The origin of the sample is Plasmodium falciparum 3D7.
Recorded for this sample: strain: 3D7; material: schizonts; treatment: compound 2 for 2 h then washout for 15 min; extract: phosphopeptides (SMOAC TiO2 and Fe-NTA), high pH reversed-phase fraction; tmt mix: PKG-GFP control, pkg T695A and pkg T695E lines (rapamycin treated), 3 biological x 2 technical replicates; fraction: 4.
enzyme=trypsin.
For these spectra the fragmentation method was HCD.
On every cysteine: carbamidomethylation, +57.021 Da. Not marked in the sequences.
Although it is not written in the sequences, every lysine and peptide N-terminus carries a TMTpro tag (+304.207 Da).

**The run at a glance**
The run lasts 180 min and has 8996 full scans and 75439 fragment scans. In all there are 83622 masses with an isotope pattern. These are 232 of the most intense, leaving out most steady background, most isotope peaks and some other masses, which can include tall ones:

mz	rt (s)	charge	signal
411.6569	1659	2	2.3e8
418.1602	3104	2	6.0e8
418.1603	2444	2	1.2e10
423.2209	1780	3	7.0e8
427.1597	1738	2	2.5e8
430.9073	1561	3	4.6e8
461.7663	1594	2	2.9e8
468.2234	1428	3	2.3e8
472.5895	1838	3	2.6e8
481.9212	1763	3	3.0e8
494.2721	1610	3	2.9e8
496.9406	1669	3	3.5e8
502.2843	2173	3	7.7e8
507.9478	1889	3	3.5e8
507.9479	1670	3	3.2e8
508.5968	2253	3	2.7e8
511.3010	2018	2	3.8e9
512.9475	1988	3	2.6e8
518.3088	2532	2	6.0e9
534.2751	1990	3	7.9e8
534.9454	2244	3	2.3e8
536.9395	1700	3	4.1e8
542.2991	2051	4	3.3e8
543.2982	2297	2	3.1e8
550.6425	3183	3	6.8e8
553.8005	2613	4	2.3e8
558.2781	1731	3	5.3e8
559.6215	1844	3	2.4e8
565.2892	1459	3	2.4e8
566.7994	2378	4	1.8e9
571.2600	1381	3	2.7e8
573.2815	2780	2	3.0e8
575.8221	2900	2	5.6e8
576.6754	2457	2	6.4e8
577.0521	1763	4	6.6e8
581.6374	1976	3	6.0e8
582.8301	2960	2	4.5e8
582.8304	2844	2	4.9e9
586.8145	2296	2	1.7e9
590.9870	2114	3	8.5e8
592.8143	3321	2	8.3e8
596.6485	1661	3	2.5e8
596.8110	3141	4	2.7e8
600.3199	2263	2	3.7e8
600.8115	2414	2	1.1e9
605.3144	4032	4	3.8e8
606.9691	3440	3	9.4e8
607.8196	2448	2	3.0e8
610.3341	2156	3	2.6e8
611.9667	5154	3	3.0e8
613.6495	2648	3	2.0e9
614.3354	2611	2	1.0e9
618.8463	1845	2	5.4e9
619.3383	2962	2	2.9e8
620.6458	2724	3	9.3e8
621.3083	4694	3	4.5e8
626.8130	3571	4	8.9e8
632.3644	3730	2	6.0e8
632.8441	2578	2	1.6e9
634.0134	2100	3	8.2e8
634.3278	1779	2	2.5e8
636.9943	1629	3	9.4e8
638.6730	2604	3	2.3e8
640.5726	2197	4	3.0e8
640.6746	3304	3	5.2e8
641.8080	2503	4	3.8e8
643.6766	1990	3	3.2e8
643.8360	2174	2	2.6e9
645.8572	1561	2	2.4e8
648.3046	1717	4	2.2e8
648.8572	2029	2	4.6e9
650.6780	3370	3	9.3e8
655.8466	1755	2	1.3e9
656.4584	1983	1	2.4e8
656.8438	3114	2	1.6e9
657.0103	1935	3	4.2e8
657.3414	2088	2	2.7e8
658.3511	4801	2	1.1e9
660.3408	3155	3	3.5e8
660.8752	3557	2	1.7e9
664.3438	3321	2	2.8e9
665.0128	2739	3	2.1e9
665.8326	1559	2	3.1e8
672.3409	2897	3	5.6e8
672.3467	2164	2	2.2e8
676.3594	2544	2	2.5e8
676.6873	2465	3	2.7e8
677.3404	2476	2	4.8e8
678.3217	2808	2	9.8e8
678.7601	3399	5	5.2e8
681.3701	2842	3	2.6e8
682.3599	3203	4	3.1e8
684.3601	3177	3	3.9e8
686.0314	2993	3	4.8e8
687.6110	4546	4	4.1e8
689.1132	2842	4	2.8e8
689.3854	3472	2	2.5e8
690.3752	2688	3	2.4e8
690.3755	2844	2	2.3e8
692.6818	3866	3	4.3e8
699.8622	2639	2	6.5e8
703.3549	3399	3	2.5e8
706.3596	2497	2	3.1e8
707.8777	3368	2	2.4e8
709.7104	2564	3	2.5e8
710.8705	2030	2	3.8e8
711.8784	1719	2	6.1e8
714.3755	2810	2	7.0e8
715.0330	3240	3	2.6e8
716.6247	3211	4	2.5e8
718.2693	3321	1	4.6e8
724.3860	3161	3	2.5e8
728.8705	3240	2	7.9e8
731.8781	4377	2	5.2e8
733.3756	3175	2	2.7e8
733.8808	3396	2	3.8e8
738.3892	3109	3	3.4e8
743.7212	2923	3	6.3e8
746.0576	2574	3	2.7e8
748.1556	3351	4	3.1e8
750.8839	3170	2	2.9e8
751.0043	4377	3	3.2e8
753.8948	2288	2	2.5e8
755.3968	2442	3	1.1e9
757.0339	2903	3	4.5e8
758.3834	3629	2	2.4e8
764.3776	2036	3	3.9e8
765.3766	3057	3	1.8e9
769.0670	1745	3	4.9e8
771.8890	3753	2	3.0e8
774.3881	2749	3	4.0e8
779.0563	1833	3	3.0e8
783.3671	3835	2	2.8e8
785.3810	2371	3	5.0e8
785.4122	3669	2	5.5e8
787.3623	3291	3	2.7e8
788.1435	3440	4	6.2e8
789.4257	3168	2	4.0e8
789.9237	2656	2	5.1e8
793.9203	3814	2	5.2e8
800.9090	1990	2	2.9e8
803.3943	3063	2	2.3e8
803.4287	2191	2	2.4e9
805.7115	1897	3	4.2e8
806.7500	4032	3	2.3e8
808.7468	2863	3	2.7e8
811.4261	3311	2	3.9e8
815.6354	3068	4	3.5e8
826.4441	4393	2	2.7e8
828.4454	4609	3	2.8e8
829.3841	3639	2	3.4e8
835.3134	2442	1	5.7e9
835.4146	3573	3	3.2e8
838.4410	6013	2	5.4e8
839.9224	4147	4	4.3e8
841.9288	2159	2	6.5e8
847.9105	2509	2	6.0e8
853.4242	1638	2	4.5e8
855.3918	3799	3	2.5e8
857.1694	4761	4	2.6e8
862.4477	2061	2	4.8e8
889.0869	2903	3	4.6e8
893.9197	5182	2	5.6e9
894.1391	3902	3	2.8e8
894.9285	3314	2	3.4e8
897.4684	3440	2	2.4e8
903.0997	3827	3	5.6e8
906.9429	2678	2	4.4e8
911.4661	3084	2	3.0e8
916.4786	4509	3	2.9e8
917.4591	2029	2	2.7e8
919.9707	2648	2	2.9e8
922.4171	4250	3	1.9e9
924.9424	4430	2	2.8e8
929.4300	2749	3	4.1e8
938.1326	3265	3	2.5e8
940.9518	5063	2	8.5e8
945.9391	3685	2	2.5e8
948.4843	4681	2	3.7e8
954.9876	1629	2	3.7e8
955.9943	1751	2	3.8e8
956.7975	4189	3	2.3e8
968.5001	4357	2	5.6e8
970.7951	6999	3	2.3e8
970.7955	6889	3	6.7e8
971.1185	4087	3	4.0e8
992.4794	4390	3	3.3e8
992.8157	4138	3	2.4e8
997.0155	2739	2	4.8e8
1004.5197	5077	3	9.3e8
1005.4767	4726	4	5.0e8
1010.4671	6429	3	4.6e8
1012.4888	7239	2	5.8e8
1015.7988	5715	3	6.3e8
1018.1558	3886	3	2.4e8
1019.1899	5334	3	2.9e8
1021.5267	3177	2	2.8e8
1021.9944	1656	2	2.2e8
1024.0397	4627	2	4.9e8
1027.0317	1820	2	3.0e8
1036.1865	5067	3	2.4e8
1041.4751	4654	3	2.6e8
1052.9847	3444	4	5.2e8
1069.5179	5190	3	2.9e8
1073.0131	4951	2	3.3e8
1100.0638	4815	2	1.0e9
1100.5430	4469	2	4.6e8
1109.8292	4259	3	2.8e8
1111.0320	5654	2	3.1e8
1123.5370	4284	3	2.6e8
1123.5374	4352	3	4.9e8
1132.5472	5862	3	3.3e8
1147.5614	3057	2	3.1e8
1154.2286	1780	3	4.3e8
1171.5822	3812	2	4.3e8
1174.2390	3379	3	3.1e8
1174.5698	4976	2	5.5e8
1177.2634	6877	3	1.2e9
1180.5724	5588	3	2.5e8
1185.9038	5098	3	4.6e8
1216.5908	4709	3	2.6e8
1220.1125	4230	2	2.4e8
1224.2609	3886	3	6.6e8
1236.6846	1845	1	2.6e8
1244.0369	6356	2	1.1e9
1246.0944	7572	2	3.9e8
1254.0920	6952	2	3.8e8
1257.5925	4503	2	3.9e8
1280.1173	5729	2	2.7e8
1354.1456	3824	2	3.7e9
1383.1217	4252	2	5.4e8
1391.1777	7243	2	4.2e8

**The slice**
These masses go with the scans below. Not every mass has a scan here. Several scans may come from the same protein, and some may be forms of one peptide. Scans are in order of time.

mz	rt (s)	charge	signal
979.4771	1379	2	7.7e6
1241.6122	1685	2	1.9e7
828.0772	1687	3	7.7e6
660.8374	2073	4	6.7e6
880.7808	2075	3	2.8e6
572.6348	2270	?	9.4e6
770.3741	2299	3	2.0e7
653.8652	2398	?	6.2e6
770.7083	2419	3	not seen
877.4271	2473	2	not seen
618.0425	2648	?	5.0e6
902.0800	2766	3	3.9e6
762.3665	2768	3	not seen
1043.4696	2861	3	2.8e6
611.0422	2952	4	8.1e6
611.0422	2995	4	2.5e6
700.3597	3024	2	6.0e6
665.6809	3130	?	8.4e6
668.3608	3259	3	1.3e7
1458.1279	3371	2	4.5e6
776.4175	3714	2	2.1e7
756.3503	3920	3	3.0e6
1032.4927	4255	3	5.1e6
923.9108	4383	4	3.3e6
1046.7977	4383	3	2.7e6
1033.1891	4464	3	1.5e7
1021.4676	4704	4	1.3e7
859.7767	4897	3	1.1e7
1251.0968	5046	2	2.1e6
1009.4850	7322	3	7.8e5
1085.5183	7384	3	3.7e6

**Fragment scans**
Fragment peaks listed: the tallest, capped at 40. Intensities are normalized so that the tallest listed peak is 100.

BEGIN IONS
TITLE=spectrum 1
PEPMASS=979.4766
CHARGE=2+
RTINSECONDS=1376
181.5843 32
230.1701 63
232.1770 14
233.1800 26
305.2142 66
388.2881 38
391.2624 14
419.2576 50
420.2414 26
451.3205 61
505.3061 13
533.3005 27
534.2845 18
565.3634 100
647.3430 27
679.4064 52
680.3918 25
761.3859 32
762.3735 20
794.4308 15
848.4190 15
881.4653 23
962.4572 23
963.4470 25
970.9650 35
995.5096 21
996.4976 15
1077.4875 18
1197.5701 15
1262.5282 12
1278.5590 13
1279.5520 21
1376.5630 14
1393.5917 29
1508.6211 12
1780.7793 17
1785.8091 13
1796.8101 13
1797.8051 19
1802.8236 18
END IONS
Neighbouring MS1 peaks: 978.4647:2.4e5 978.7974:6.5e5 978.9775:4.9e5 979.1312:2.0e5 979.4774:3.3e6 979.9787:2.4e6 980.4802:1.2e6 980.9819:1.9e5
Suggested sequence: NNNNSN[Deamidated]NSDNNK 80% or NNNNSNN[Deamidated]SDNNK 20%
Same sequence; the site is what is uncertain.
Fragment assignments, assuming the first:
* 565.3634 = y2
* 305.2142 = whole tag
* 451.3205 = y1
* 679.4064 = y3
* 419.2576 = b1
* 970.9650 = precursor-NH3 2+
* 761.3859 = b4
* 1393.5917 = b10
* 533.3005 = b2
* 647.3430 = b3
* 963.4470 = b6
* 881.4653 = y5
* 1279.5520 = b9
* 995.5096 = y6
* 1077.4875 = b7
* 1197.5701 = y8
* 848.4190 = b5
* 794.4308 = y4
* 391.2624 = a1
* 1376.5630 = b10-NH3
* 505.3061 = a2
* 1262.5282 = b9-NH3

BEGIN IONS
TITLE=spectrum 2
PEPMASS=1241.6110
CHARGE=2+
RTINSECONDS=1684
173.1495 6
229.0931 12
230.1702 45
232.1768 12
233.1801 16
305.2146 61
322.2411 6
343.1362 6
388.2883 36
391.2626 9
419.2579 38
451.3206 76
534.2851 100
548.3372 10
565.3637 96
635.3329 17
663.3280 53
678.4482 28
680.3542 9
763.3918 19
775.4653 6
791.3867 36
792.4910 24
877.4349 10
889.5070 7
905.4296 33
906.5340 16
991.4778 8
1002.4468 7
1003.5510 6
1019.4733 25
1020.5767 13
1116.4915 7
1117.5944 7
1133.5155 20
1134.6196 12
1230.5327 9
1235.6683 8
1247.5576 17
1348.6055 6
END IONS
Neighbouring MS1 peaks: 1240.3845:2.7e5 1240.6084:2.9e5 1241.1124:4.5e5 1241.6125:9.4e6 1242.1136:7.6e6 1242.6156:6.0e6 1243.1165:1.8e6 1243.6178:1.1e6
Suggested sequence: NDEQNNNNTNNNNINK 99%
Fragment assignments:
* 534.2851 = b2
* 565.3637 = y2
* 451.3206 = y1
* 305.2146 = whole tag
* 663.3280 = b3
* 419.2579 = b1
* 791.3867 = b4
* 905.4296 = b5
* 678.4482 = y3
* 1019.4733 = b6
* 792.4910 = y4
* 1133.5155 = b7
* 763.3918 = a4
* 635.3329 = a3
* 1247.5576 = b8
* 906.5340 = y5
* 1020.5767 = y6
* 1134.6196 = y7
* 229.0931 = NN internal
* 877.4349 = a5
* 548.3372 = y2-NH3
* 391.2626 = a1
* 1230.5327 = b8-NH3
* 991.4778 = a6
* 1235.6683 = y8
* 1116.4915 = b7-NH3
* 1117.5944 = y7-NH3
* 889.5070 = y5-NH3
* 1002.4468 = b6-NH3
* 343.1362 = NNN internal
* 775.4653 = y4-NH3
* 1003.5510 = y6-NH3
* 1348.6055 = b9

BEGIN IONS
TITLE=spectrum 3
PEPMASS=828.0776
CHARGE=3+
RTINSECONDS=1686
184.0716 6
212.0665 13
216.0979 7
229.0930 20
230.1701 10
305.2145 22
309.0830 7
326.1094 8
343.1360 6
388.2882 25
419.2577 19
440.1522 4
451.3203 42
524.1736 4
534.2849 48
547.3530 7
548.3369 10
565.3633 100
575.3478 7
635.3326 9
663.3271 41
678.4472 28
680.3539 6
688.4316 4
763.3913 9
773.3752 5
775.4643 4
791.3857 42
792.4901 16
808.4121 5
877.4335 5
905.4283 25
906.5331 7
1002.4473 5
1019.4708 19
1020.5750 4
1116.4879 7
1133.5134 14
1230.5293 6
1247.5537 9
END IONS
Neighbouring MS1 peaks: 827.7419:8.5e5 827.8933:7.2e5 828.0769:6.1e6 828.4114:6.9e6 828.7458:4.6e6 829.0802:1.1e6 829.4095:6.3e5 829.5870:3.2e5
Same neutral mass as scan 2, at another charge and at about the same time. Recurring here: that scan's b7, b8, y1, y2, y3, y4, y5 and y6.
Suggested sequence: NDEQNNNNTNNNNINK 99%
Fragment assignments:
* 565.3633 = y2
* 534.2849 = b2
* 451.3203 = y1
* 791.3857 = b4
* 663.3271 = b3
* 678.4472 = y3
* 905.4283 = b5
* 305.2145 = whole tag
* 229.0930 = NN internal
* 419.2577 = b1
* 1019.4708 = b6
* 792.4901 = y4
* 1133.5134 = b7
* 548.3369 = y2-NH3
* 763.3913 = a4
* 635.3326 = a3
* 1247.5537 = b8
* 906.5331 = y5
* 547.3530 = y2-H2O
* 1116.4879 = b7-NH3
* 216.0979 = NT internal
* 343.1360 = NNN internal
* 1230.5293 = b8-NH3
* 877.4335 = a5
* 773.3752 = b4-H2O
* 1002.4473 = b6-NH3
* 775.4643 = y4-NH3
* 1020.5750 = y6

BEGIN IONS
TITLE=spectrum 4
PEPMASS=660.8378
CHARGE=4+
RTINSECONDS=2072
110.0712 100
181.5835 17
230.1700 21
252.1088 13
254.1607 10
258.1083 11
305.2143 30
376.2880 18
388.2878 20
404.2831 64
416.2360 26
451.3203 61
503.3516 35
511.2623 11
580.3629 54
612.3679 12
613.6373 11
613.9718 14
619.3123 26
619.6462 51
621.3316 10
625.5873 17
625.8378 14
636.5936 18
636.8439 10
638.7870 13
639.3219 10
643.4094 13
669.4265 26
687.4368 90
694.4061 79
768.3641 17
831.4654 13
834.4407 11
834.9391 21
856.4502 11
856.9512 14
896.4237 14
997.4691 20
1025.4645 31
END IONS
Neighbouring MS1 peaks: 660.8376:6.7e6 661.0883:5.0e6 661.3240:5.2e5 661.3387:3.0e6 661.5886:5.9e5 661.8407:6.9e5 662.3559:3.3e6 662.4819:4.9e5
Suggested sequence: VVTT[Phospho]PRQEQEQEHNEK 85% or VVT[Phospho]TPRQEQEQEHNEK 5%
Same sequence; the site is what is uncertain.
Fragment assignments, assuming the first:
* 110.0712 = imm H
* 687.4368 = b4-H3PO4
* 694.4061 = y3
* 404.2831 = b1
* 451.3203 = y1
* 580.3629 = y2
* 619.6462 = y12 3+ 13C
* 503.3516 = b2
* 305.2143 = whole tag
* 416.2360 = y4 2+
* 619.3123 = y12 3+
* 376.2880 = a1
* 768.3641 = PRQEQE internal
* 856.9512 = b12-H3PO4 2+ 13C
* 831.4654 = y4
* 252.1088 = HN internal
* 856.4502 = b12-H3PO4 2+
* 258.1083 = QE internal
* 511.2623 = PRQE internal
* 254.1607 = PR internal
* 639.3219 = PRQEQ internal

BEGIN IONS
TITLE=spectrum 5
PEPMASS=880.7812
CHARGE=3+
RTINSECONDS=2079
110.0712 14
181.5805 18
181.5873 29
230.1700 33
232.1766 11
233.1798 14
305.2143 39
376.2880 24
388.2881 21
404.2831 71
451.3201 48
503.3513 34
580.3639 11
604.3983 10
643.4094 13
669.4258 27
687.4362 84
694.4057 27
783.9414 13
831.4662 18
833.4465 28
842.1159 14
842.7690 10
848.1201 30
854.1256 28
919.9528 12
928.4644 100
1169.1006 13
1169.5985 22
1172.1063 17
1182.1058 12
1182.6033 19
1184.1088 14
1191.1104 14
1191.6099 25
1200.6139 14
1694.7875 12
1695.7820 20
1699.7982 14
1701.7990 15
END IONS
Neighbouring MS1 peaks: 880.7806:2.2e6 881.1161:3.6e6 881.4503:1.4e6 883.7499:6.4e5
The same neutral mass as scan 4, at another charge and at about the same time. Recurring here: that scan's b1, b2, y1, y2, y3 and y4.
Suggested sequence: VVTT[Phospho]PRQEQEQEHNEK 99%
Fragment assignments:
* 928.4644 = y12 2+
* 687.4362 = b4-H3PO4
* 404.2831 = b1
* 451.3201 = y1
* 305.2143 = whole tag
* 503.3513 = b2
* 848.1201 = precursor-H3PO4 3+
* 694.4057 = y3
* 376.2880 = a1
* 831.4662 = y4
* 110.0712 = imm H
* 919.9528 = y12-NH3 2+
* 580.3639 = y2
* 604.3983 = b3

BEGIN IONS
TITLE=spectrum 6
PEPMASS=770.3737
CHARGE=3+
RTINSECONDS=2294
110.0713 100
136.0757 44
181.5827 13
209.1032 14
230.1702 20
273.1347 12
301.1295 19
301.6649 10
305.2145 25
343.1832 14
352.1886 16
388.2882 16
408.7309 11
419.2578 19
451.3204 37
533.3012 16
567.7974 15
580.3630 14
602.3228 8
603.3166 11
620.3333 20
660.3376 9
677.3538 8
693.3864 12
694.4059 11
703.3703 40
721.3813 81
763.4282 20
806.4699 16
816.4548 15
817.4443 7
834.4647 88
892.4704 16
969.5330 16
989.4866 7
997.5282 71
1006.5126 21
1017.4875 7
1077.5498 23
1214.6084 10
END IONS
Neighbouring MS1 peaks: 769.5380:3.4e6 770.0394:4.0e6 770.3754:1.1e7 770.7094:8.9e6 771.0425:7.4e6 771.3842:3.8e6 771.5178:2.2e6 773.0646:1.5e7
Suggested sequence: NNSTIYHANES[Phospho]NEK 99%
Fragment assignments:
* 110.0713 = imm H
* 834.4647 = b5
* 721.3813 = b4
* 997.5282 = b6
* 136.0757 = imm Y
* 703.3703 = b4-H2O
* 451.3204 = y1
* 305.2145 = whole tag
* 1077.5498 = y7-H3PO4
* 1006.5126 = y6-H3PO4
* 620.3333 = b3
* 763.4282 = y4-H3PO4
* 419.2578 = b1
* 301.1295 = YH internal
* 892.4704 = y5-H3PO4
* 533.3012 = b2
* 806.4699 = a5
* 969.5330 = a6
* 567.7974 = b7 2+
* 816.4548 = b5-H2O
* 209.1032 = HA internal
* 580.3630 = y2
* 693.3864 = a4
* 273.1347 = YH-CO internal
* 603.3166 = b8 2+
* 694.4059 = y3
* 1214.6084 = y8-H3PO4
* 660.3376 = b9 2+
* 602.3228 = b3-H2O
* 817.4443 = b5-NH3

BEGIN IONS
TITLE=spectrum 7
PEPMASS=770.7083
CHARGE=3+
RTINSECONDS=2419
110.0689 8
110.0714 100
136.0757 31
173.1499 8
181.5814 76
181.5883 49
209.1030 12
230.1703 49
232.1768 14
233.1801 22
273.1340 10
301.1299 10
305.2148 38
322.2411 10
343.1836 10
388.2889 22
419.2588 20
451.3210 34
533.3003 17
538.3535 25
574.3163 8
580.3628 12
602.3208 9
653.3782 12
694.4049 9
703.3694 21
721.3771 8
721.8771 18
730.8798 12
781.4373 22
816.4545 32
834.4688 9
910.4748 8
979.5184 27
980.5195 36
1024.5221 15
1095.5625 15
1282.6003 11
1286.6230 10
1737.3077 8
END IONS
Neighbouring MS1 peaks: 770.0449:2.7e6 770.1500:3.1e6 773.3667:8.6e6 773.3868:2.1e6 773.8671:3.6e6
Suggested sequence: NNS[Phospho]TIYHANESNEK isolated at M+1 55% or NNSTIY[Phospho]HANESNEK isolated at M+1 25% or NNST[Phospho]IYHANESNEK isolated at M+1 15%
Same sequence; the site is what is uncertain.
Fragment assignments, assuming the first:
* 110.0714 = imm H
* 305.2148 = whole tag
* 980.5195 = b6-H3PO4 13C
* 451.3210 = y1
* 816.4545 = b5-H3PO4
* 136.0757 = imm Y
* 979.5184 = b6-H3PO4
* 781.4373 = y4
* 703.3694 = b4-H3PO4
* 419.2588 = b1
* 533.3003 = b2
* 1024.5221 = y6
* 1095.5625 = y7
* 580.3628 = y2
* 209.1030 = HA internal
* 273.1340 = YH-CO internal
* 301.1299 = YH internal
* 602.3208 = b3-H3PO4
* 694.4049 = y3
* 910.4748 = y5

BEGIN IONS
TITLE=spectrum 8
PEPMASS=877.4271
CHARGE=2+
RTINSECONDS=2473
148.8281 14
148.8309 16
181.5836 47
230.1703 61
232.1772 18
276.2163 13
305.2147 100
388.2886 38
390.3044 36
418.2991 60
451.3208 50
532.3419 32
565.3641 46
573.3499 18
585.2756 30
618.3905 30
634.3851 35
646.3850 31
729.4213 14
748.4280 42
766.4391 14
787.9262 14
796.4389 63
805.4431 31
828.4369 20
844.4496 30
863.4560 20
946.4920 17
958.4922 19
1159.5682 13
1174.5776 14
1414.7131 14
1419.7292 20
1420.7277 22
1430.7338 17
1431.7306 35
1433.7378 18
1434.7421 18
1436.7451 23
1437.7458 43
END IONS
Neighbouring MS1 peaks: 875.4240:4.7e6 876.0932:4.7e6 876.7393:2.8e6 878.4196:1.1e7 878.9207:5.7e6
Suggested sequence: LNNM[Oxidation]DNS[Phospho]NK 99%
Fragment assignments:
* 305.2147 = whole tag
* 418.2991 = b1
* 451.3208 = y1
* 565.3641 = y2
* 748.4280 = y4-H3PO4
* 390.3044 = a1
* 634.3851 = y3-H3PO4
* 532.3419 = b2
* 646.3850 = b3
* 844.4496 = b5-CH4SO
* 618.3905 = a3
* 828.4369 = precursor-H3PO4 2+
* 863.4560 = y5-H3PO4
* 958.4922 = b6-CH4SO
* 729.4213 = b4-CH4SO

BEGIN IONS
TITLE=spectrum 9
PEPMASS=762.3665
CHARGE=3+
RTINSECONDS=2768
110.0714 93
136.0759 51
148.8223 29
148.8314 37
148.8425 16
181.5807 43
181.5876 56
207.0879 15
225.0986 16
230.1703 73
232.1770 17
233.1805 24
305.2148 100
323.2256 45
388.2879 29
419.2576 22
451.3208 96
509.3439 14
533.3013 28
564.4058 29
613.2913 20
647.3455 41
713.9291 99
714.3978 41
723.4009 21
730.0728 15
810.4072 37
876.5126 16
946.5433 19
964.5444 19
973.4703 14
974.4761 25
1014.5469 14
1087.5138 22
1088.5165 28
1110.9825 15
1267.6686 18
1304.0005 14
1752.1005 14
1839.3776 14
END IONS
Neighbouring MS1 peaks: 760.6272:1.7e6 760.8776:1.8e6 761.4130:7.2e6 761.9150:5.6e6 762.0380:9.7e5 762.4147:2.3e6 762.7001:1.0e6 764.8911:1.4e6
Suggested sequence: NNNYYNHSS[Phospho]NEIK 95% or NNNYYNHS[Phospho]SNEIK 5%
Same sequence; the site is what is uncertain.
Fragment assignments, assuming the first:
* 305.2148 = whole tag
* 451.3208 = y1
* 110.0714 = imm H
* 136.0759 = imm Y
* 647.3455 = b3
* 810.4072 = b4
* 564.4058 = y2
* 533.3013 = b2
* 1088.5165 = b6 13C
* 1087.5138 = b6
* 419.2576 = b1
* 876.5126 = y5-H3PO4
* 973.4703 = b5

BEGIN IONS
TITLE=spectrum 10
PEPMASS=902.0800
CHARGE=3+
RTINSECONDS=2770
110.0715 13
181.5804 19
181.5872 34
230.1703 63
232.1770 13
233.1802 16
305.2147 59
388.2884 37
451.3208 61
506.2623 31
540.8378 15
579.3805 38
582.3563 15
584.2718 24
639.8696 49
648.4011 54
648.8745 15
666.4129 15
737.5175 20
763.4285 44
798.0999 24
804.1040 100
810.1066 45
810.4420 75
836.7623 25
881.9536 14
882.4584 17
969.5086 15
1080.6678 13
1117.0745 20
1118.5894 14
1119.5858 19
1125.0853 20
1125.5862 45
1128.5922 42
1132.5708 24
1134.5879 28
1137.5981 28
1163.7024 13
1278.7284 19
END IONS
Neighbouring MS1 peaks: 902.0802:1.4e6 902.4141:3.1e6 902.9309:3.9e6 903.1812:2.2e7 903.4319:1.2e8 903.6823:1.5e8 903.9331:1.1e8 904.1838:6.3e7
Suggested sequence: KNTQT[Phospho]DYS[Phospho]HDS[Phospho]QK 65% or KNTQT[Phospho]DY[Phospho]SHDS[Phospho]QK 30%
Same sequence; the site is what is uncertain.
Fragment assignments, assuming the first:
* 451.3208 = y1
* 305.2147 = whole tag
* 648.4011 = y3-H3PO4
* 639.8696 = b6-H3PO4 2+
* 763.4285 = y4-H3PO4
* 579.3805 = y2
* 737.5175 = b1
* 1278.7284 = b6-H3PO4
* 540.8378 = b4 2+
* 582.3563 = b5-H3PO4 2+
* 1080.6678 = b4
* 110.0715 = imm H
* 1163.7024 = b5-H3PO4

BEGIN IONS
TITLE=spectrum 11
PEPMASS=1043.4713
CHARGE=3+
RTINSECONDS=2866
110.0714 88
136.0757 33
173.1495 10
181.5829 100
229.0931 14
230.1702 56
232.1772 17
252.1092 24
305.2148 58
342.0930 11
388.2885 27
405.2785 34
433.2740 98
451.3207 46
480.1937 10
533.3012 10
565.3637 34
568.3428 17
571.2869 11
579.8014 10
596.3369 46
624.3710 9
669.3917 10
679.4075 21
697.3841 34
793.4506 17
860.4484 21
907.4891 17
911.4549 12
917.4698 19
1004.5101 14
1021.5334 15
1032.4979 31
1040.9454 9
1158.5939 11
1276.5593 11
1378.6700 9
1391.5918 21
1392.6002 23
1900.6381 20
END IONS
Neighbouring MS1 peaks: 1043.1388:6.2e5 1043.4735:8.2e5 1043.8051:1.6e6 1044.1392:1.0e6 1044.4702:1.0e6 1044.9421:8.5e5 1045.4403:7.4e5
Suggested sequence: QYTYGDEDDMNNGYHNNNNNK 99%
Fragment assignments:
* 433.2740 = b1
* 110.0714 = imm H
* 305.2148 = whole tag
* 596.3369 = b2
* 451.3207 = y1
* 405.2785 = a1
* 697.3841 = b3
* 565.3637 = y2
* 136.0757 = imm Y
* 1032.4979 = b6
* 252.1092 = HN internal
* 1392.6002 = b9 13C
* 1391.5918 = b9
* 679.4075 = y3
* 860.4484 = b4
* 917.4698 = b5
* 568.3428 = a2
* 907.4891 = y5
* 793.4506 = y4
* 1021.5334 = y6
* 1004.5101 = y6-NH3
* 229.0931 = NN internal
* 1276.5593 = b8
* 571.2869 = y7-NH3 2+
* 1158.5939 = y7
* 579.8014 = y7 2+
* 480.1937 = HNNN internal
* 669.3917 = a3
* 1378.6700 = y9

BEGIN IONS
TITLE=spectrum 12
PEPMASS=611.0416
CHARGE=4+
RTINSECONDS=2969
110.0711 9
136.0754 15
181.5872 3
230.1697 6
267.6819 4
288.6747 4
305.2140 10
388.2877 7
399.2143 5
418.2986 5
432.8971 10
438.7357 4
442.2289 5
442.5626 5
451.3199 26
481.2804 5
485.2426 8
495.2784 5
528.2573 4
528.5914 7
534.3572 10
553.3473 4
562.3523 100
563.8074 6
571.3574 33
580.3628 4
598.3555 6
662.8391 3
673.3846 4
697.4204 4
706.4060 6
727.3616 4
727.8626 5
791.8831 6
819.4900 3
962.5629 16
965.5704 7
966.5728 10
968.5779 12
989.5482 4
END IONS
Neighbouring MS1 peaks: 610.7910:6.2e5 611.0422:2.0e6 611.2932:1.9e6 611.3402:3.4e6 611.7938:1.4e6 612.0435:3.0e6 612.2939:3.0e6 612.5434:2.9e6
Suggested sequence: RDHYIHS[Phospho]EEEYM[Oxidation]K 99%
Fragment assignments:
* 451.3199 = y1
* 136.0754 = imm Y
* 534.3572 = y2-CH4SO
* 305.2140 = whole tag
* 110.0711 = imm H
* 791.8831 = b10-H3PO4 2+
* 598.3555 = y2
* 563.8074 = b6 2+
* 727.8626 = b9-H3PO4 2+ 13C
* 495.2784 = b5 2+
* 438.7357 = b4 2+
* 288.6747 = b2 2+
* 697.4204 = y3-CH4SO
* 989.5482 = b5
* 727.3616 = b9-H3PO4 2+
* 662.8391 = b8-H3PO4 2+

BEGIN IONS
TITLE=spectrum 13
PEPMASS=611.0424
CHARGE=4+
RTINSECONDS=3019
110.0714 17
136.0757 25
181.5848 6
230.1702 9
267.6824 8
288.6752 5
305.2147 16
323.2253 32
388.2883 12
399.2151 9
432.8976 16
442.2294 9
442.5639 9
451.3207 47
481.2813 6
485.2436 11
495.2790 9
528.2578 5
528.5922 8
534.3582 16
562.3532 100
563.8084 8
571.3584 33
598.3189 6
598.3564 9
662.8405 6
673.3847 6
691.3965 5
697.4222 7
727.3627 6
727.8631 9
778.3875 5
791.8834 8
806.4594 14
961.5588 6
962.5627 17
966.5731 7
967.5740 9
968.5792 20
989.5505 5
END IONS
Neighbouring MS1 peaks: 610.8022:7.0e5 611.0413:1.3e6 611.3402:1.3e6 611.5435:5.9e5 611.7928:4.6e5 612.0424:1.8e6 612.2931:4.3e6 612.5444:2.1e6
Same precursor as scan 12. Recurring here: scan 12's b2 2+, b5, b5 2+, b6 2+, y1 and y2.
Suggested sequence: RDHYIHS[Phospho]EEEYM[Oxidation]K 99%
Fragment assignments:
* 451.3207 = y1
* 136.0757 = imm Y
* 110.0714 = imm H
* 305.2147 = whole tag
* 534.3582 = y2-CH4SO
* 495.2790 = b5 2+
* 598.3564 = y2
* 727.8631 = b9-H3PO4 2+ 13C
* 563.8084 = b6 2+
* 791.8834 = b10-H3PO4 2+
* 697.4222 = y3-CH4SO
* 727.3627 = b9-H3PO4 2+
* 598.3189 = b7-H3PO4 2+
* 662.8405 = b8-H3PO4 2+
* 961.5588 = a5
* 989.5505 = b5
* 288.6752 = b2 2+

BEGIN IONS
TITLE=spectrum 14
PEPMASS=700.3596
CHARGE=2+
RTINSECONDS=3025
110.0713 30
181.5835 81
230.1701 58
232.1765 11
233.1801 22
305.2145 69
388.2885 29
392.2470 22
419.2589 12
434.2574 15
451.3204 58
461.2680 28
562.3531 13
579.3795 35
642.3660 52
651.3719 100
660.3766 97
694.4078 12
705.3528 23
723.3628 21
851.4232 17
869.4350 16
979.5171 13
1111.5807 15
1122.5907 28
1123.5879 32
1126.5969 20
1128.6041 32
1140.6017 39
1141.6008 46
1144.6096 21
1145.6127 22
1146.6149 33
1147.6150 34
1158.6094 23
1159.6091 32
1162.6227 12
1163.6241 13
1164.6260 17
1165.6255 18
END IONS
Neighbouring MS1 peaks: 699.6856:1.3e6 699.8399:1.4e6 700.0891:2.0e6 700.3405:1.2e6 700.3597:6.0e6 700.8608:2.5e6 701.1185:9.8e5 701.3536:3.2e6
Suggested sequence: unidentified

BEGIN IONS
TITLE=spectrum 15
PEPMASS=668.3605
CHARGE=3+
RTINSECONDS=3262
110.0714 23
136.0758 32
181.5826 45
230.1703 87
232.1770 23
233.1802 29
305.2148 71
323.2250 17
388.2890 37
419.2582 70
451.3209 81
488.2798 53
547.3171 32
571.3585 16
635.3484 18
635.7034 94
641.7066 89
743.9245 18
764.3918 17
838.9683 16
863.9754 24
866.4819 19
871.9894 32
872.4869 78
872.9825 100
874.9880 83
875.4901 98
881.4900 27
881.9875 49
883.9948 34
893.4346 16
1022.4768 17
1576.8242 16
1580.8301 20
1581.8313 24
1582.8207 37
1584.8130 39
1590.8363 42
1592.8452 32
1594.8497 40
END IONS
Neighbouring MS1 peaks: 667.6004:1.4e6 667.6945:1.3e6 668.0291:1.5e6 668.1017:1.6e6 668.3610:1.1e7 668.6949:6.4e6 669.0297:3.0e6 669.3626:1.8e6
Suggested sequence: NS[Phospho]FEEEKK 99%
Fragment assignments:
* 635.7034 = precursor-H3PO4 3+
* 451.3209 = y1
* 305.2148 = whole tag
* 419.2582 = b1
* 488.2798 = b2-H3PO4
* 1584.8130 = y7
* 635.3484 = b3-H3PO4
* 743.9245 = y7-H3PO4 2+
* 764.3918 = b4-H3PO4
* 1022.4768 = b6-H3PO4
* 571.3585 = y4 2+
* 893.4346 = b5-H3PO4

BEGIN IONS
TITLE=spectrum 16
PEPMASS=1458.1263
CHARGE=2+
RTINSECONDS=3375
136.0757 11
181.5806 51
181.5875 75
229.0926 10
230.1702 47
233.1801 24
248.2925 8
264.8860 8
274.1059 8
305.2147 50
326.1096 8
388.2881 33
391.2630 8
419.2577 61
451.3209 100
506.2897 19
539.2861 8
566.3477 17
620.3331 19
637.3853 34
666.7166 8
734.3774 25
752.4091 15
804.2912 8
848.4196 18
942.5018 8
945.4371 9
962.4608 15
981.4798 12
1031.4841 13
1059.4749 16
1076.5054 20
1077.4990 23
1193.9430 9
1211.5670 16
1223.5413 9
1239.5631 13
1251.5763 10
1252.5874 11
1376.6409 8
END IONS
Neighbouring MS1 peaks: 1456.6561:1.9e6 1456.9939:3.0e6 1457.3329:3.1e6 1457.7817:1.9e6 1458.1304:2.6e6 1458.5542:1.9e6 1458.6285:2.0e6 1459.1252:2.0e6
Suggested sequence: NSNNNNNYYYSNS[Phospho]NDDADK isolated at M+1 50% or NSNNNNNYYYS[Phospho]NSNDDADK isolated at M+1 45%
Same sequence; the site is what is uncertain.
Fragment assignments, assuming the first:
* 451.3209 = y1
* 419.2577 = b1
* 305.2147 = whole tag
* 637.3853 = y3
* 734.3774 = b4
* 1076.5054 = b7
* 506.2897 = b2
* 620.3331 = b3
* 848.4196 = b5
* 566.3477 = y2
* 1211.5670 = a8
* 1059.4749 = b7-NH3
* 962.4608 = b6
* 752.4091 = y4
* 1239.5631 = b8
* 981.4798 = y6
* 1252.5874 = y9-H3PO4 13C
* 136.0757 = imm Y
* 229.0926 = NN internal
* 1251.5763 = y9-H3PO4
* 945.4371 = b6-NH3
* 391.2630 = a1

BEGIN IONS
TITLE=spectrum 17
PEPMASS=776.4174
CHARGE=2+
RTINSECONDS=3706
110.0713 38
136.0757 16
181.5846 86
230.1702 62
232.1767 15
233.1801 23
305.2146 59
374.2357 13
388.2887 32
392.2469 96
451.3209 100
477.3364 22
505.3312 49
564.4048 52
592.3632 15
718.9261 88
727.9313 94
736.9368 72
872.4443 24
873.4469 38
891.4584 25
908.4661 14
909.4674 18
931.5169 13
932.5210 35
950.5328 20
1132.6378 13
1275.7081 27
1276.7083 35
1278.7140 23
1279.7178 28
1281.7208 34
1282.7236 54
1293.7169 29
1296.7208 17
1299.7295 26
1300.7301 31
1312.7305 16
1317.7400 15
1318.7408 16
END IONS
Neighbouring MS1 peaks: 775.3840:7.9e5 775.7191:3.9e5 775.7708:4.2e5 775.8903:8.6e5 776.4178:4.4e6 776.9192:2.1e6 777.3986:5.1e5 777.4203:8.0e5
Suggested sequence: SISS[Phospho]NDIK 95%
Fragment assignments:
* 451.3209 = y1
* 392.2469 = b1
* 305.2146 = whole tag
* 564.4048 = y2
* 505.3312 = b2
* 477.3364 = a2
* 592.3632 = b3

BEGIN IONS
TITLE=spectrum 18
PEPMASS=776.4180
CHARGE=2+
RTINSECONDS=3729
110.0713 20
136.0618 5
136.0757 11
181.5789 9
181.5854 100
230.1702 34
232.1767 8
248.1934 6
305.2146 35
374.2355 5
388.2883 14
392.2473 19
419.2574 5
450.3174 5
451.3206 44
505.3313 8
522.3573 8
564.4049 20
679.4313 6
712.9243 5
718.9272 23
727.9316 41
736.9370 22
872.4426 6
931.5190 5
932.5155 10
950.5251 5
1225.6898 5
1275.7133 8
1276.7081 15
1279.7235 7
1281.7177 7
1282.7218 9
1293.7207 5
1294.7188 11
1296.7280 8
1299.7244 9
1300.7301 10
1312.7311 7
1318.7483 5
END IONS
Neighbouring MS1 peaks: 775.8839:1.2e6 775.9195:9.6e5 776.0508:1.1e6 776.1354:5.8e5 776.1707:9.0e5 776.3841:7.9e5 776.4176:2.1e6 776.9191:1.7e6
Same precursor as scan 17 and at about the same time. A modification may sit on another residue here, which would move the fragments between the two sites. Shared peaks include that scan's b1, b2, y1 and y2.
Suggested sequence: SIS[Phospho]SNDIK 55% or SISS[Phospho]NDIK 40%
Same sequence; the site is what is uncertain.
Fragment assignments, assuming the first:
* 451.3206 = y1
* 305.2146 = whole tag
* 564.4049 = y2
* 392.2473 = b1
* 505.3313 = b2
* 679.4313 = y3

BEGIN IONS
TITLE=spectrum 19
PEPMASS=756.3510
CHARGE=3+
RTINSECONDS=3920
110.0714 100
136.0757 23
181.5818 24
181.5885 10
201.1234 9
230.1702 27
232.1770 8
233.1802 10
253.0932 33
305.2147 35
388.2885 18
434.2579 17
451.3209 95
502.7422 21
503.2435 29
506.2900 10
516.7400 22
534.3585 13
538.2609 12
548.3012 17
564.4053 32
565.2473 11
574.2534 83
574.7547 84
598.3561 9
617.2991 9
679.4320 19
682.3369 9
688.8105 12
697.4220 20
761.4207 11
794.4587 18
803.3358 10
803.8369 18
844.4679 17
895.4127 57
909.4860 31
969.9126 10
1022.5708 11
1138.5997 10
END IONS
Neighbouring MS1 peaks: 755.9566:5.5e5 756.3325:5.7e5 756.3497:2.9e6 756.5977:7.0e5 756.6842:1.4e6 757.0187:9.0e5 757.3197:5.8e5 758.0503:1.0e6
Suggested sequence: ENYS[Phospho]DHDIDDDIK 99%
Fragment assignments:
* 110.0714 = imm H
* 451.3209 = y1
* 574.7547 = b7-H3PO4 2+ 13C
* 574.2534 = b7-H3PO4 2+
* 895.4127 = b5-H3PO4
* 305.2147 = whole tag
* 253.0932 = DH internal
* 564.4053 = y2
* 909.4860 = y5
* 136.0757 = imm Y
* 516.7400 = b6-H3PO4 2+
* 679.4320 = y3
* 803.8369 = b11-H3PO4 2+ 13C
* 794.4587 = y4
* 548.3012 = b2
* 434.2579 = b1
* 1022.5708 = y6
* 803.3358 = b11-H3PO4 2+

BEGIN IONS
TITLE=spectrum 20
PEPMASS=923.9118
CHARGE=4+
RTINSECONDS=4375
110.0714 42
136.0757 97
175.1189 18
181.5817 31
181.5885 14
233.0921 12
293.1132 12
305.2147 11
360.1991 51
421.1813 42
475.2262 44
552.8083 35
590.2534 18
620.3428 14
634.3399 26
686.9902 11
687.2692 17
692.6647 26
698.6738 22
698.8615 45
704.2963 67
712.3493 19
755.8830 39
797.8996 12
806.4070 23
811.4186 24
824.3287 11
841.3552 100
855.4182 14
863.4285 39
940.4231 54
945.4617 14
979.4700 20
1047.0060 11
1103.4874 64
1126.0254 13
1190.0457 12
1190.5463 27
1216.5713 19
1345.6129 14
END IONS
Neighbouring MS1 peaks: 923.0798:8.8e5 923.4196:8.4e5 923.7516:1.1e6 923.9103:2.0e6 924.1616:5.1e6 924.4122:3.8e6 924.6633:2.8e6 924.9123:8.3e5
Suggested sequence: RNSLTNNYENTNYS[Phospho]YEEIYVHNDDNAR 98%
Fragment assignments:
* 841.3552 = y7
* 136.0757 = imm Y
* 704.2963 = y6
* 1103.4874 = y9
* 940.4231 = y8
* 360.1991 = y3
* 698.8615 = b9 2+
* 475.2262 = y4
* 110.0714 = imm H
* 421.1813 = y7 2+
* 863.4285 = b12 2+
* 755.8830 = b10 2+
* 552.8083 = b7 2+
* 1190.5463 = b17-H3PO4 2+ 13C
* 634.3399 = b8 2+
* 806.4070 = b11 2+
* 979.4700 = b14-H3PO4 2+
* 1216.5713 = y10
* 590.2534 = y5
* 175.1189 = y1
* 687.2692 = y6-NH3
* 1345.6129 = y11
* 1190.0457 = b17-H3PO4 2+
* 797.8996 = b11-NH3 2+
* 293.1132 = YE internal
* 824.3287 = y7-NH3
* 305.2147 = whole tag

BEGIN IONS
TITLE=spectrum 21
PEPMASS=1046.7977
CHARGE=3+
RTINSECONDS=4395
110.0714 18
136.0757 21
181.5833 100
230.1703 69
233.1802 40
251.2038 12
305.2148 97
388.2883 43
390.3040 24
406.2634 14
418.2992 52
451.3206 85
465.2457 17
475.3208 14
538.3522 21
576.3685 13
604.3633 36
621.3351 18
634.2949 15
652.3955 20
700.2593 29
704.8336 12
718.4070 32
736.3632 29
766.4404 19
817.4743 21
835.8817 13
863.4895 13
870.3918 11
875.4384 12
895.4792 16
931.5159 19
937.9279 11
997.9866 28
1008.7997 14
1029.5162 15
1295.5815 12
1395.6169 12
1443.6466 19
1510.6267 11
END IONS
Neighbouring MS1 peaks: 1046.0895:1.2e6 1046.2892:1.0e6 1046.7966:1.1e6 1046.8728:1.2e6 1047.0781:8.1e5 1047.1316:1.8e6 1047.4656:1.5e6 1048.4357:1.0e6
Suggested sequence: CGVDRNECLFDS[Phospho]YNEENNSK 95% or CGVDRNECLFDSY[Phospho]NEENNSK 5%
Same sequence; the site is what is uncertain.
Fragment assignments, assuming the first:
* 305.2148 = whole tag
* 451.3206 = y1
* 736.3632 = b4
* 538.3522 = y2
* 136.0757 = imm Y
* 652.3955 = y3
* 766.4404 = y4
* 621.3351 = b3
* 465.2457 = b1
* 895.4792 = y5
* 835.8817 = b11 2+
* 1295.5815 = b8
* 875.4384 = b5-NH3
* 704.8336 = b9 2+
* 870.3918 = b12-H3PO4 2+

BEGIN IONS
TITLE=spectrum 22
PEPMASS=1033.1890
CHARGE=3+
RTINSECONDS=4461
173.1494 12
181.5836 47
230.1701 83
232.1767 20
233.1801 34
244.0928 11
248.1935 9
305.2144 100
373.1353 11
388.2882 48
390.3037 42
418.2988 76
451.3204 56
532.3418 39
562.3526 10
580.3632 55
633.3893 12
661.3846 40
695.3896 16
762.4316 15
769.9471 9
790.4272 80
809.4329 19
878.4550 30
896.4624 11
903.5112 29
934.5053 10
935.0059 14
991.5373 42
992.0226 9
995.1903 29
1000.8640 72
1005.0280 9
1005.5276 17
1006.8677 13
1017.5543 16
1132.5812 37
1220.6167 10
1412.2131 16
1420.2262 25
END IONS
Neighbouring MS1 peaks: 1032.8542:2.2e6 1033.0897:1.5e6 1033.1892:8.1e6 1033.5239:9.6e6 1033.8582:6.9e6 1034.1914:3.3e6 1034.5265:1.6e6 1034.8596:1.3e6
Suggested sequence: LNEEINDSNENKLS[Phospho]NDEK 98%
Fragment assignments:
* 305.2144 = whole tag
* 790.4272 = b4
* 418.2988 = b1
* 451.3204 = y1
* 580.3632 = y2
* 390.3037 = a1
* 991.5373 = y6-H3PO4
* 661.3846 = b3
* 532.3418 = b2
* 1132.5812 = b7
* 878.4550 = y5-H3PO4
* 903.5112 = b5
* 809.4329 = y4
* 1005.5276 = b12 2+ 13C
* 1017.5543 = b6
* 695.3896 = y3
* 762.4316 = a4
* 935.0059 = y11-H3PO4 2+ 13C
* 633.3893 = a3
* 373.1353 = NEE internal
* 244.0928 = NE internal
* 562.3526 = y2-H2O
* 934.5053 = y11-H3PO4 2+
* 1005.0280 = b12 2+
* 992.0226 = y12-H3PO4 2+

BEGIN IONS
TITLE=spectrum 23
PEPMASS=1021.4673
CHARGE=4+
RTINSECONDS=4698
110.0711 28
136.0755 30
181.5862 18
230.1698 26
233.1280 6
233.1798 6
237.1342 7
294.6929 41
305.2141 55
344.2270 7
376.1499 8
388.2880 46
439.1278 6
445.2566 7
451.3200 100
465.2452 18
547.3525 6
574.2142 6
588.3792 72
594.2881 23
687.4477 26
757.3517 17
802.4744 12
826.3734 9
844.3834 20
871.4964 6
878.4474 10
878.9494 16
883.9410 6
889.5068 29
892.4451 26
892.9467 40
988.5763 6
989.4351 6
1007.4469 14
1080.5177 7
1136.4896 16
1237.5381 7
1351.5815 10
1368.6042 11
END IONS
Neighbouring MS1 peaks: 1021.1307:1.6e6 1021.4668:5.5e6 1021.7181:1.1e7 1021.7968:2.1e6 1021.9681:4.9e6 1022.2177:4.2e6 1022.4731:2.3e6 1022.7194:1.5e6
Suggested sequence: CEYSYETNKPYDT[Phospho]DTCYDTVSDVHK 30% or CEYSYETNKPYDTDT[Phospho]CYDTVSDVHK 25% or CEYSYETNKPYDTDTCYDT[Phospho]VSDVHK 25% or CEYSYETNKPYDTDTCY[Phospho]DTVSDVHK 10%
Same sequence; the site is what is uncertain.
Fragment assignments, assuming the first:
* 451.3200 = y1
* 588.3792 = y2
* 305.2141 = whole tag
* 294.6929 = y2 2+
* 892.9467 = b9 2+ 13C
* 136.0755 = imm Y
* 889.5068 = y5
* 110.0711 = imm H
* 687.4477 = y3
* 892.4451 = b9 2+
* 594.2881 = b2
* 844.3834 = b4
* 465.2452 = b1
* 757.3517 = b3
* 1136.4896 = b6
* 1007.4469 = b5
* 802.4744 = y4
* 1351.5815 = b8
* 826.3734 = b4-H2O
* 376.1499 = PYD internal
* 445.2566 = y5 2+
* 237.1342 = VH internal
* 344.2270 = y3 2+
* 1237.5381 = b7
* 988.5763 = y6
* 547.3525 = NK internal
* 989.4351 = b5-H2O
* 439.1278 = CYD internal
* 871.4964 = y5-H2O

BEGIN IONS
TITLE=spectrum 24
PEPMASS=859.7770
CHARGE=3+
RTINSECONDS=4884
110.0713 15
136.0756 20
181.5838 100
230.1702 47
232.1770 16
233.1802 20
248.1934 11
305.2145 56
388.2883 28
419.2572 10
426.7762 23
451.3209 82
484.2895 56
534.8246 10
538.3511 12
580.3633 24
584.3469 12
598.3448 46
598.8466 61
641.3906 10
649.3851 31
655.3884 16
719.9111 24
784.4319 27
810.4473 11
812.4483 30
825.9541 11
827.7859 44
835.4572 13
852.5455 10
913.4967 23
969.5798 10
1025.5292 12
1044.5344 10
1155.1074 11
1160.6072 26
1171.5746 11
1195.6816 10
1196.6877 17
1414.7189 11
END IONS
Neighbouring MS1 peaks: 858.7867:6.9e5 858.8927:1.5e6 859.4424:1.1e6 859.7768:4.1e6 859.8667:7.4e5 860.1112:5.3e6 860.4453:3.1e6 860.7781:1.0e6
Suggested sequence: KDDVEIEETYS[Phospho]EK 99%
Fragment assignments:
* 451.3209 = y1
* 598.8466 = b5 2+ 13C
* 305.2145 = whole tag
* 484.2895 = b3 2+
* 598.3448 = b5 2+
* 649.3851 = y3-H3PO4
* 812.4483 = y4-H3PO4
* 580.3633 = y2
* 426.7762 = b2 2+
* 913.4967 = y5-H3PO4
* 136.0756 = imm Y
* 1171.5746 = y7-H3PO4
* 1195.6816 = b5
* 852.5455 = b2

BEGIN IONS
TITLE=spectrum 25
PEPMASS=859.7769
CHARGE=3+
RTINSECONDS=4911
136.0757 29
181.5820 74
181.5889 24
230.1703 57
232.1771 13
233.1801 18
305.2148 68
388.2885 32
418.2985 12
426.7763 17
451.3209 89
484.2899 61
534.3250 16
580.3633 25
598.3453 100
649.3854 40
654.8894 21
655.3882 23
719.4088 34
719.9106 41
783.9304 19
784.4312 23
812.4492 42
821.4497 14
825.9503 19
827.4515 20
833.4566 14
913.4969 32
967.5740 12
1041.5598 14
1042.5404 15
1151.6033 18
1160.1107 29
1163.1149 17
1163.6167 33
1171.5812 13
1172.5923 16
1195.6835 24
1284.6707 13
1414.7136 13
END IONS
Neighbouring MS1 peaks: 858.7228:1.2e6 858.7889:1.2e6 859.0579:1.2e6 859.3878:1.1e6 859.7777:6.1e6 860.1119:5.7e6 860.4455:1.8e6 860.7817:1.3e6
Same precursor as scan 24 and at about the same time. Shared peaks include that scan's b2 2+, b3 2+, b5, b5 2+, y1 and y2.
Suggested sequence: KDDVEIEETYS[Phospho]EK 99%
Fragment assignments:
* 598.3453 = b5 2+
* 451.3209 = y1
* 305.2148 = whole tag
* 484.2899 = b3 2+
* 812.4492 = y4-H3PO4
* 719.9106 = b7 2+ 13C
* 649.3854 = y3-H3PO4
* 719.4088 = b7 2+
* 913.4969 = y5-H3PO4
* 136.0757 = imm Y
* 580.3633 = y2
* 1195.6835 = b5
* 784.4312 = b8 2+ 13C
* 655.3882 = b6 2+ 13C
* 654.8894 = b6 2+
* 783.9304 = b8 2+
* 426.7763 = b2 2+
* 1172.5923 = y7-H3PO4 13C
* 1042.5404 = y6-H3PO4
* 1171.5812 = y7-H3PO4
* 1284.6707 = y8-H3PO4
* 967.5740 = b3

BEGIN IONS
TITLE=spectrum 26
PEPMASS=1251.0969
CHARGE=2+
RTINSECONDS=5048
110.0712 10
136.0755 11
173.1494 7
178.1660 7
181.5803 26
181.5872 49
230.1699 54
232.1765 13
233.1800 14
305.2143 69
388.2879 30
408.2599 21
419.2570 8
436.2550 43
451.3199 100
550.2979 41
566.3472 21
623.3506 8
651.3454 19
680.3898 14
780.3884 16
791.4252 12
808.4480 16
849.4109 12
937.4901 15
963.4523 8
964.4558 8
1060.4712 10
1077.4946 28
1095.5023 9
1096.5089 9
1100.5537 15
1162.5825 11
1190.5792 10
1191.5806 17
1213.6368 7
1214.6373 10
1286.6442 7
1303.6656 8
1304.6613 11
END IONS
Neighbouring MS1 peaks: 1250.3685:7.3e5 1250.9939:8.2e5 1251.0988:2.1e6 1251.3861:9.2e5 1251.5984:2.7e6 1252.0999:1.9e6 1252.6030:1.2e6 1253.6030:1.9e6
Suggested sequence: MNTES[Phospho]NNILYEQNDK 99%
Fragment assignments:
* 451.3199 = y1
* 305.2143 = whole tag
* 436.2550 = b1
* 550.2979 = b2
* 1077.4946 = b7-H3PO4
* 566.3472 = y2
* 408.2599 = a1
* 651.3454 = b3
* 808.4480 = y4
* 780.3884 = b4
* 937.4901 = y5
* 1100.5537 = y6
* 680.3898 = y3
* 791.4252 = y4-NH3
* 849.4109 = b5-H3PO4
* 136.0755 = imm Y
* 1304.6613 = b9-H3PO4 13C
* 1190.5792 = b8-H3PO4
* 1214.6373 = y7 13C
* 964.4558 = b6-H3PO4 13C
* 963.4523 = b6-H3PO4
* 1303.6656 = b9-H3PO4
* 623.3506 = a3
* 1213.6368 = y7

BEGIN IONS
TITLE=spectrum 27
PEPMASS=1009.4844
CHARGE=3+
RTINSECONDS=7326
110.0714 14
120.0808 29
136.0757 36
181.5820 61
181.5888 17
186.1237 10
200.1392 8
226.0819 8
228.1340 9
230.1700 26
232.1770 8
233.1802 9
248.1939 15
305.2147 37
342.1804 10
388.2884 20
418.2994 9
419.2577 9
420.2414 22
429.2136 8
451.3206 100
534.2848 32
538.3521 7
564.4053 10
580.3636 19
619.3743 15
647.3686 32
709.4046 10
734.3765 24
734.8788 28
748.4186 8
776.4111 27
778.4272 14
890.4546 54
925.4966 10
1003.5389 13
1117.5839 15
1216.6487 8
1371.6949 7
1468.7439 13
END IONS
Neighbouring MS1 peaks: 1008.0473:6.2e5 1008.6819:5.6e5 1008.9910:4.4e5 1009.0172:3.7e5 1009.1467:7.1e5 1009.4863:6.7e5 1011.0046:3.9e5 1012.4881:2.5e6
Suggested sequence: DNLENINVEDPPFSNFS[Phospho]EEK isolated at M+1 98%
Fragment assignments:
* 451.3206 = y1
* 890.4546 = b5
* 305.2147 = whole tag
* 647.3686 = b3
* 534.2848 = b2
* 120.0808 = imm F
* 734.8788 = y10-H3PO4 2+ 13C
* 776.4111 = b4
* 734.3765 = y10-H3PO4 2+
* 420.2414 = b1
* 580.3636 = y2
* 1117.5839 = b7
* 619.3743 = a3
* 778.4272 = y4-H3PO4
* 1003.5389 = b6
* 925.4966 = y5-H3PO4
* 342.1804 = NIN internal
* 709.4046 = y3
* 228.1340 = NL internal
* 1216.6487 = b8
* 200.1392 = NL-CO internal
* 429.2136 = PPFS internal
* 748.4186 = a4

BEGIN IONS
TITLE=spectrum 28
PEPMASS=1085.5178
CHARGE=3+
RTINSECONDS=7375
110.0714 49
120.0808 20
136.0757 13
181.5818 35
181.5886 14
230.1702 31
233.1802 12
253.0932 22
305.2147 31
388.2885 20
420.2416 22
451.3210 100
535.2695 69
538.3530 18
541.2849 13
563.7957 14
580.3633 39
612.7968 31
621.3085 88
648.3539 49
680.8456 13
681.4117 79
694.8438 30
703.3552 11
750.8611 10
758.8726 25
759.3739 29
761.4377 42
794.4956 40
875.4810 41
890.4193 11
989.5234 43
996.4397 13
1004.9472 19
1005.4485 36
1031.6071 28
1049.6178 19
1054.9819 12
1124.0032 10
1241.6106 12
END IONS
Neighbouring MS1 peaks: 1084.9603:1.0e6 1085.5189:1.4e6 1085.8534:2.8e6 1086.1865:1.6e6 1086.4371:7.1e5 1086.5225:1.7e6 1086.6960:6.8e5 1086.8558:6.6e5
Suggested sequence: DDLLNNHDFQFDDDVSS[Phospho]VITEK 50% or DDLLNNHDFQFDDDVS[Phospho]SVITEK 45%
Same sequence; the site is what is uncertain.
Fragment assignments, assuming the first:
* 451.3210 = y1
* 621.3085 = b8 2+
* 681.4117 = y3
* 535.2695 = b2
* 648.3539 = b3
* 110.0714 = imm H
* 989.5234 = b6
* 761.4377 = b4
* 875.4810 = b5
* 794.4956 = y4
* 580.3633 = y2
* 1005.4485 = b14 2+ 13C
* 305.2147 = whole tag
* 612.7968 = b8-NH3 2+
* 694.8438 = b9 2+
* 759.3739 = b10 2+ 13C
* 758.8726 = b10 2+
* 253.0932 = HD internal
* 420.2416 = b1
* 120.0808 = imm F
* 1004.9472 = b14 2+
* 1049.6178 = y7-H3PO4
* 563.7957 = b7 2+
* 996.4397 = b14-NH3 2+
* 1241.6106 = b8

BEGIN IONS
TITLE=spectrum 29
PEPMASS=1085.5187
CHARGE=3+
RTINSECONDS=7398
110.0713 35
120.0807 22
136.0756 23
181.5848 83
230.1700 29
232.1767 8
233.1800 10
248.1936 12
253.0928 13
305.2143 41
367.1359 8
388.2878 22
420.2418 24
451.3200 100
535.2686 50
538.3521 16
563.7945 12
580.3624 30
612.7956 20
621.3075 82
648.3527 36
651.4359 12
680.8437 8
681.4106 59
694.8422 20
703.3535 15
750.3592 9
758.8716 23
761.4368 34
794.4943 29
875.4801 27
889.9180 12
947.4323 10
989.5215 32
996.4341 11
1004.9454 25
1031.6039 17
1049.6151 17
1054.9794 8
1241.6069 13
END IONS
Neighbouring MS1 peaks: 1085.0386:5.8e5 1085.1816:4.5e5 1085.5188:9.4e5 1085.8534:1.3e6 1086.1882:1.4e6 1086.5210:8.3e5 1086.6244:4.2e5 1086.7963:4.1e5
Suggested sequence: DDLLNNHDFQFDDDVSS[Phospho]VITEK 60% or DDLLNNHDFQFDDDVS[Phospho]SVITEK 40%
Same sequence; the site is what is uncertain.
Fragment assignments, assuming the first:
* 451.3200 = y1
* 621.3075 = b8 2+
* 681.4106 = y3
* 535.2686 = b2
* 305.2143 = whole tag
* 648.3527 = b3
* 110.0713 = imm H
* 761.4368 = b4
* 989.5215 = b6
* 580.3624 = y2
* 794.4943 = y4
* 875.4801 = b5
* 1004.9454 = b14 2+
* 420.2418 = b1
* 758.8716 = b10 2+
* 120.0807 = imm F
* 694.8422 = b9 2+
* 612.7956 = b8-NH3 2+
* 1049.6151 = y7-H3PO4
* 1241.6069 = b8
* 253.0928 = HD internal
* 563.7945 = b7 2+
* 889.9180 = b12 2+
* 996.4341 = b14-NH3 2+
* 947.4323 = b13 2+
* 750.3592 = b10-NH3 2+
* 367.1359 = NHD internal

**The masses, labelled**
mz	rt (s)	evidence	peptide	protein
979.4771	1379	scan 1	NNNNSN[Deamidated]NSDNNK (site uncertain)	Peptidase, putative (O97289)
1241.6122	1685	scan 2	NDEQNNNNTNNNNINK	Uncharacterized protein (C0H5I8)
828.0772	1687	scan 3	NDEQNNNNTNNNNINK	Uncharacterized protein (C0H5I8)
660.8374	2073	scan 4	VVTT[Phospho]PRQEQEQEHNEK (site uncertain)	Uncharacterized protein (O97287)
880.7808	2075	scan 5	VVTT[Phospho]PRQEQEQEHNEK	Uncharacterized protein (O97287)
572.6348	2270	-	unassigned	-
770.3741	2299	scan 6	NNSTIYHANES[Phospho]NEK	Peptidase, putative (O97289)
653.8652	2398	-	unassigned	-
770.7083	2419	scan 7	NNS[Phospho]TIYHANESNEK isolated at M+1 (site uncertain)	Peptidase, putative (O97289)
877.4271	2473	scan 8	LNNM[Oxidation]DNS[Phospho]NK	Uncharacterized protein (C0H5I8)
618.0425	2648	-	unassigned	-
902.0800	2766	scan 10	KNTQT[Phospho]DYS[Phospho]HDS[Phospho]QK (site uncertain)	Uncharacterized protein (O97287)
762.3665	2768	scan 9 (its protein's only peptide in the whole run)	NNNYYNHSS[Phospho]NEIK (site uncertain)	Type 2A phosphatase-associated protein 42, putative (Q8IBL0) (rests on one peptide)
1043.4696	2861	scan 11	QYTYGDEDDMNNGYHNNNNNK	Peptidase, putative (O97289)
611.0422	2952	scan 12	RDHYIHS[Phospho]EEEYM[Oxidation]K	Uncharacterized protein (C0H5I8)
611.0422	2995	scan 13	RDHYIHS[Phospho]EEEYM[Oxidation]K	Uncharacterized protein (C0H5I8)
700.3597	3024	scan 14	unassigned	-
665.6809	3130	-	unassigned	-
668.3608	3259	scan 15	NS[Phospho]FEEEKK	Uncharacterized protein (O97287)
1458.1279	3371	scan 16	NSNNNNNYYYSNS[Phospho]NDDADK isolated at M+1 (site uncertain)	Uncharacterized protein (C0H5I8)
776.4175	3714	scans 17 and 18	SISS[Phospho]NDIK	Nucleic acid binding protein, putative (O96129)
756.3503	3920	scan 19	ENYS[Phospho]DHDIDDDIK	Uncharacterized protein (C0H5I8)
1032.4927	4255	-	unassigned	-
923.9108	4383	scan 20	RNSLTNNYENTNYS[Phospho]YEEIYVHNDDNAR	Peptidase, putative (O97289)
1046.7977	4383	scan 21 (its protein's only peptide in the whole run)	CGVDRNECLFDS[Phospho]YNEENNSK (site uncertain)	Uncharacterized protein (Q8I3F5) (rests on one peptide)
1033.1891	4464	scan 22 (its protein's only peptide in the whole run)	LNEEINDSNENKLS[Phospho]NDEK	RING zinc finger protein, putative (Q8IDY8) (rests on one peptide)
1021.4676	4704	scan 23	CEYSYETNKPYDT[Phospho]DTCYDTVSDVHK (site uncertain)	Peptidase, putative (O97289)
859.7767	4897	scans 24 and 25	KDDVEIEETYS[Phospho]EK	Nucleic acid binding protein, putative (O96129)
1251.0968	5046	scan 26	MNTES[Phospho]NNILYEQNDK	Nucleic acid binding protein, putative (O96129)
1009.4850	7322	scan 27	DNLENINVEDPPFSNFS[Phospho]EEK isolated at M+1	Nucleic acid binding protein, putative (O96129)
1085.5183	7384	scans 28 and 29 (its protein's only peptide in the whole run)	DDLLNNHDFQFDDDVSS[Phospho]VITEK (site uncertain)	Plasmodium RESA N-terminal domain-containing protein (Q8I4Q9) (rests on one peptide)

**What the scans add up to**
- Scans 1, 6, 7, 11, 20 and 23: 5 peptides of Peptidase, putative (PF3D7_0321500, O97289). These scans cover residues 287-298, 444-484 and 506-551 of its 1074 residues.
- Scans 2, 3, 8, 12, 13, 16 and 19: 5 peptides of Uncharacterized protein (PF3D7_1358200, C0H5I8). These scans cover residues 111-123, 321-336, 1204-1216 and 1302-1329 of its 1596 residues.
- Scans 4, 5, 10 and 15: 3 peptides of Uncharacterized protein (PF3D7_0321100, O97287). These scans cover residues 798-805 and 934-962 of its 1844 residues.
- Scans 17, 18, 24, 25, 26 and 27: 4 peptides of Nucleic acid binding protein, putative (PF3D7_0202600.1, O96129). These scans cover residues 421-440, 694-706, 1077-1084 and 1174-1188 of its 1341 residues.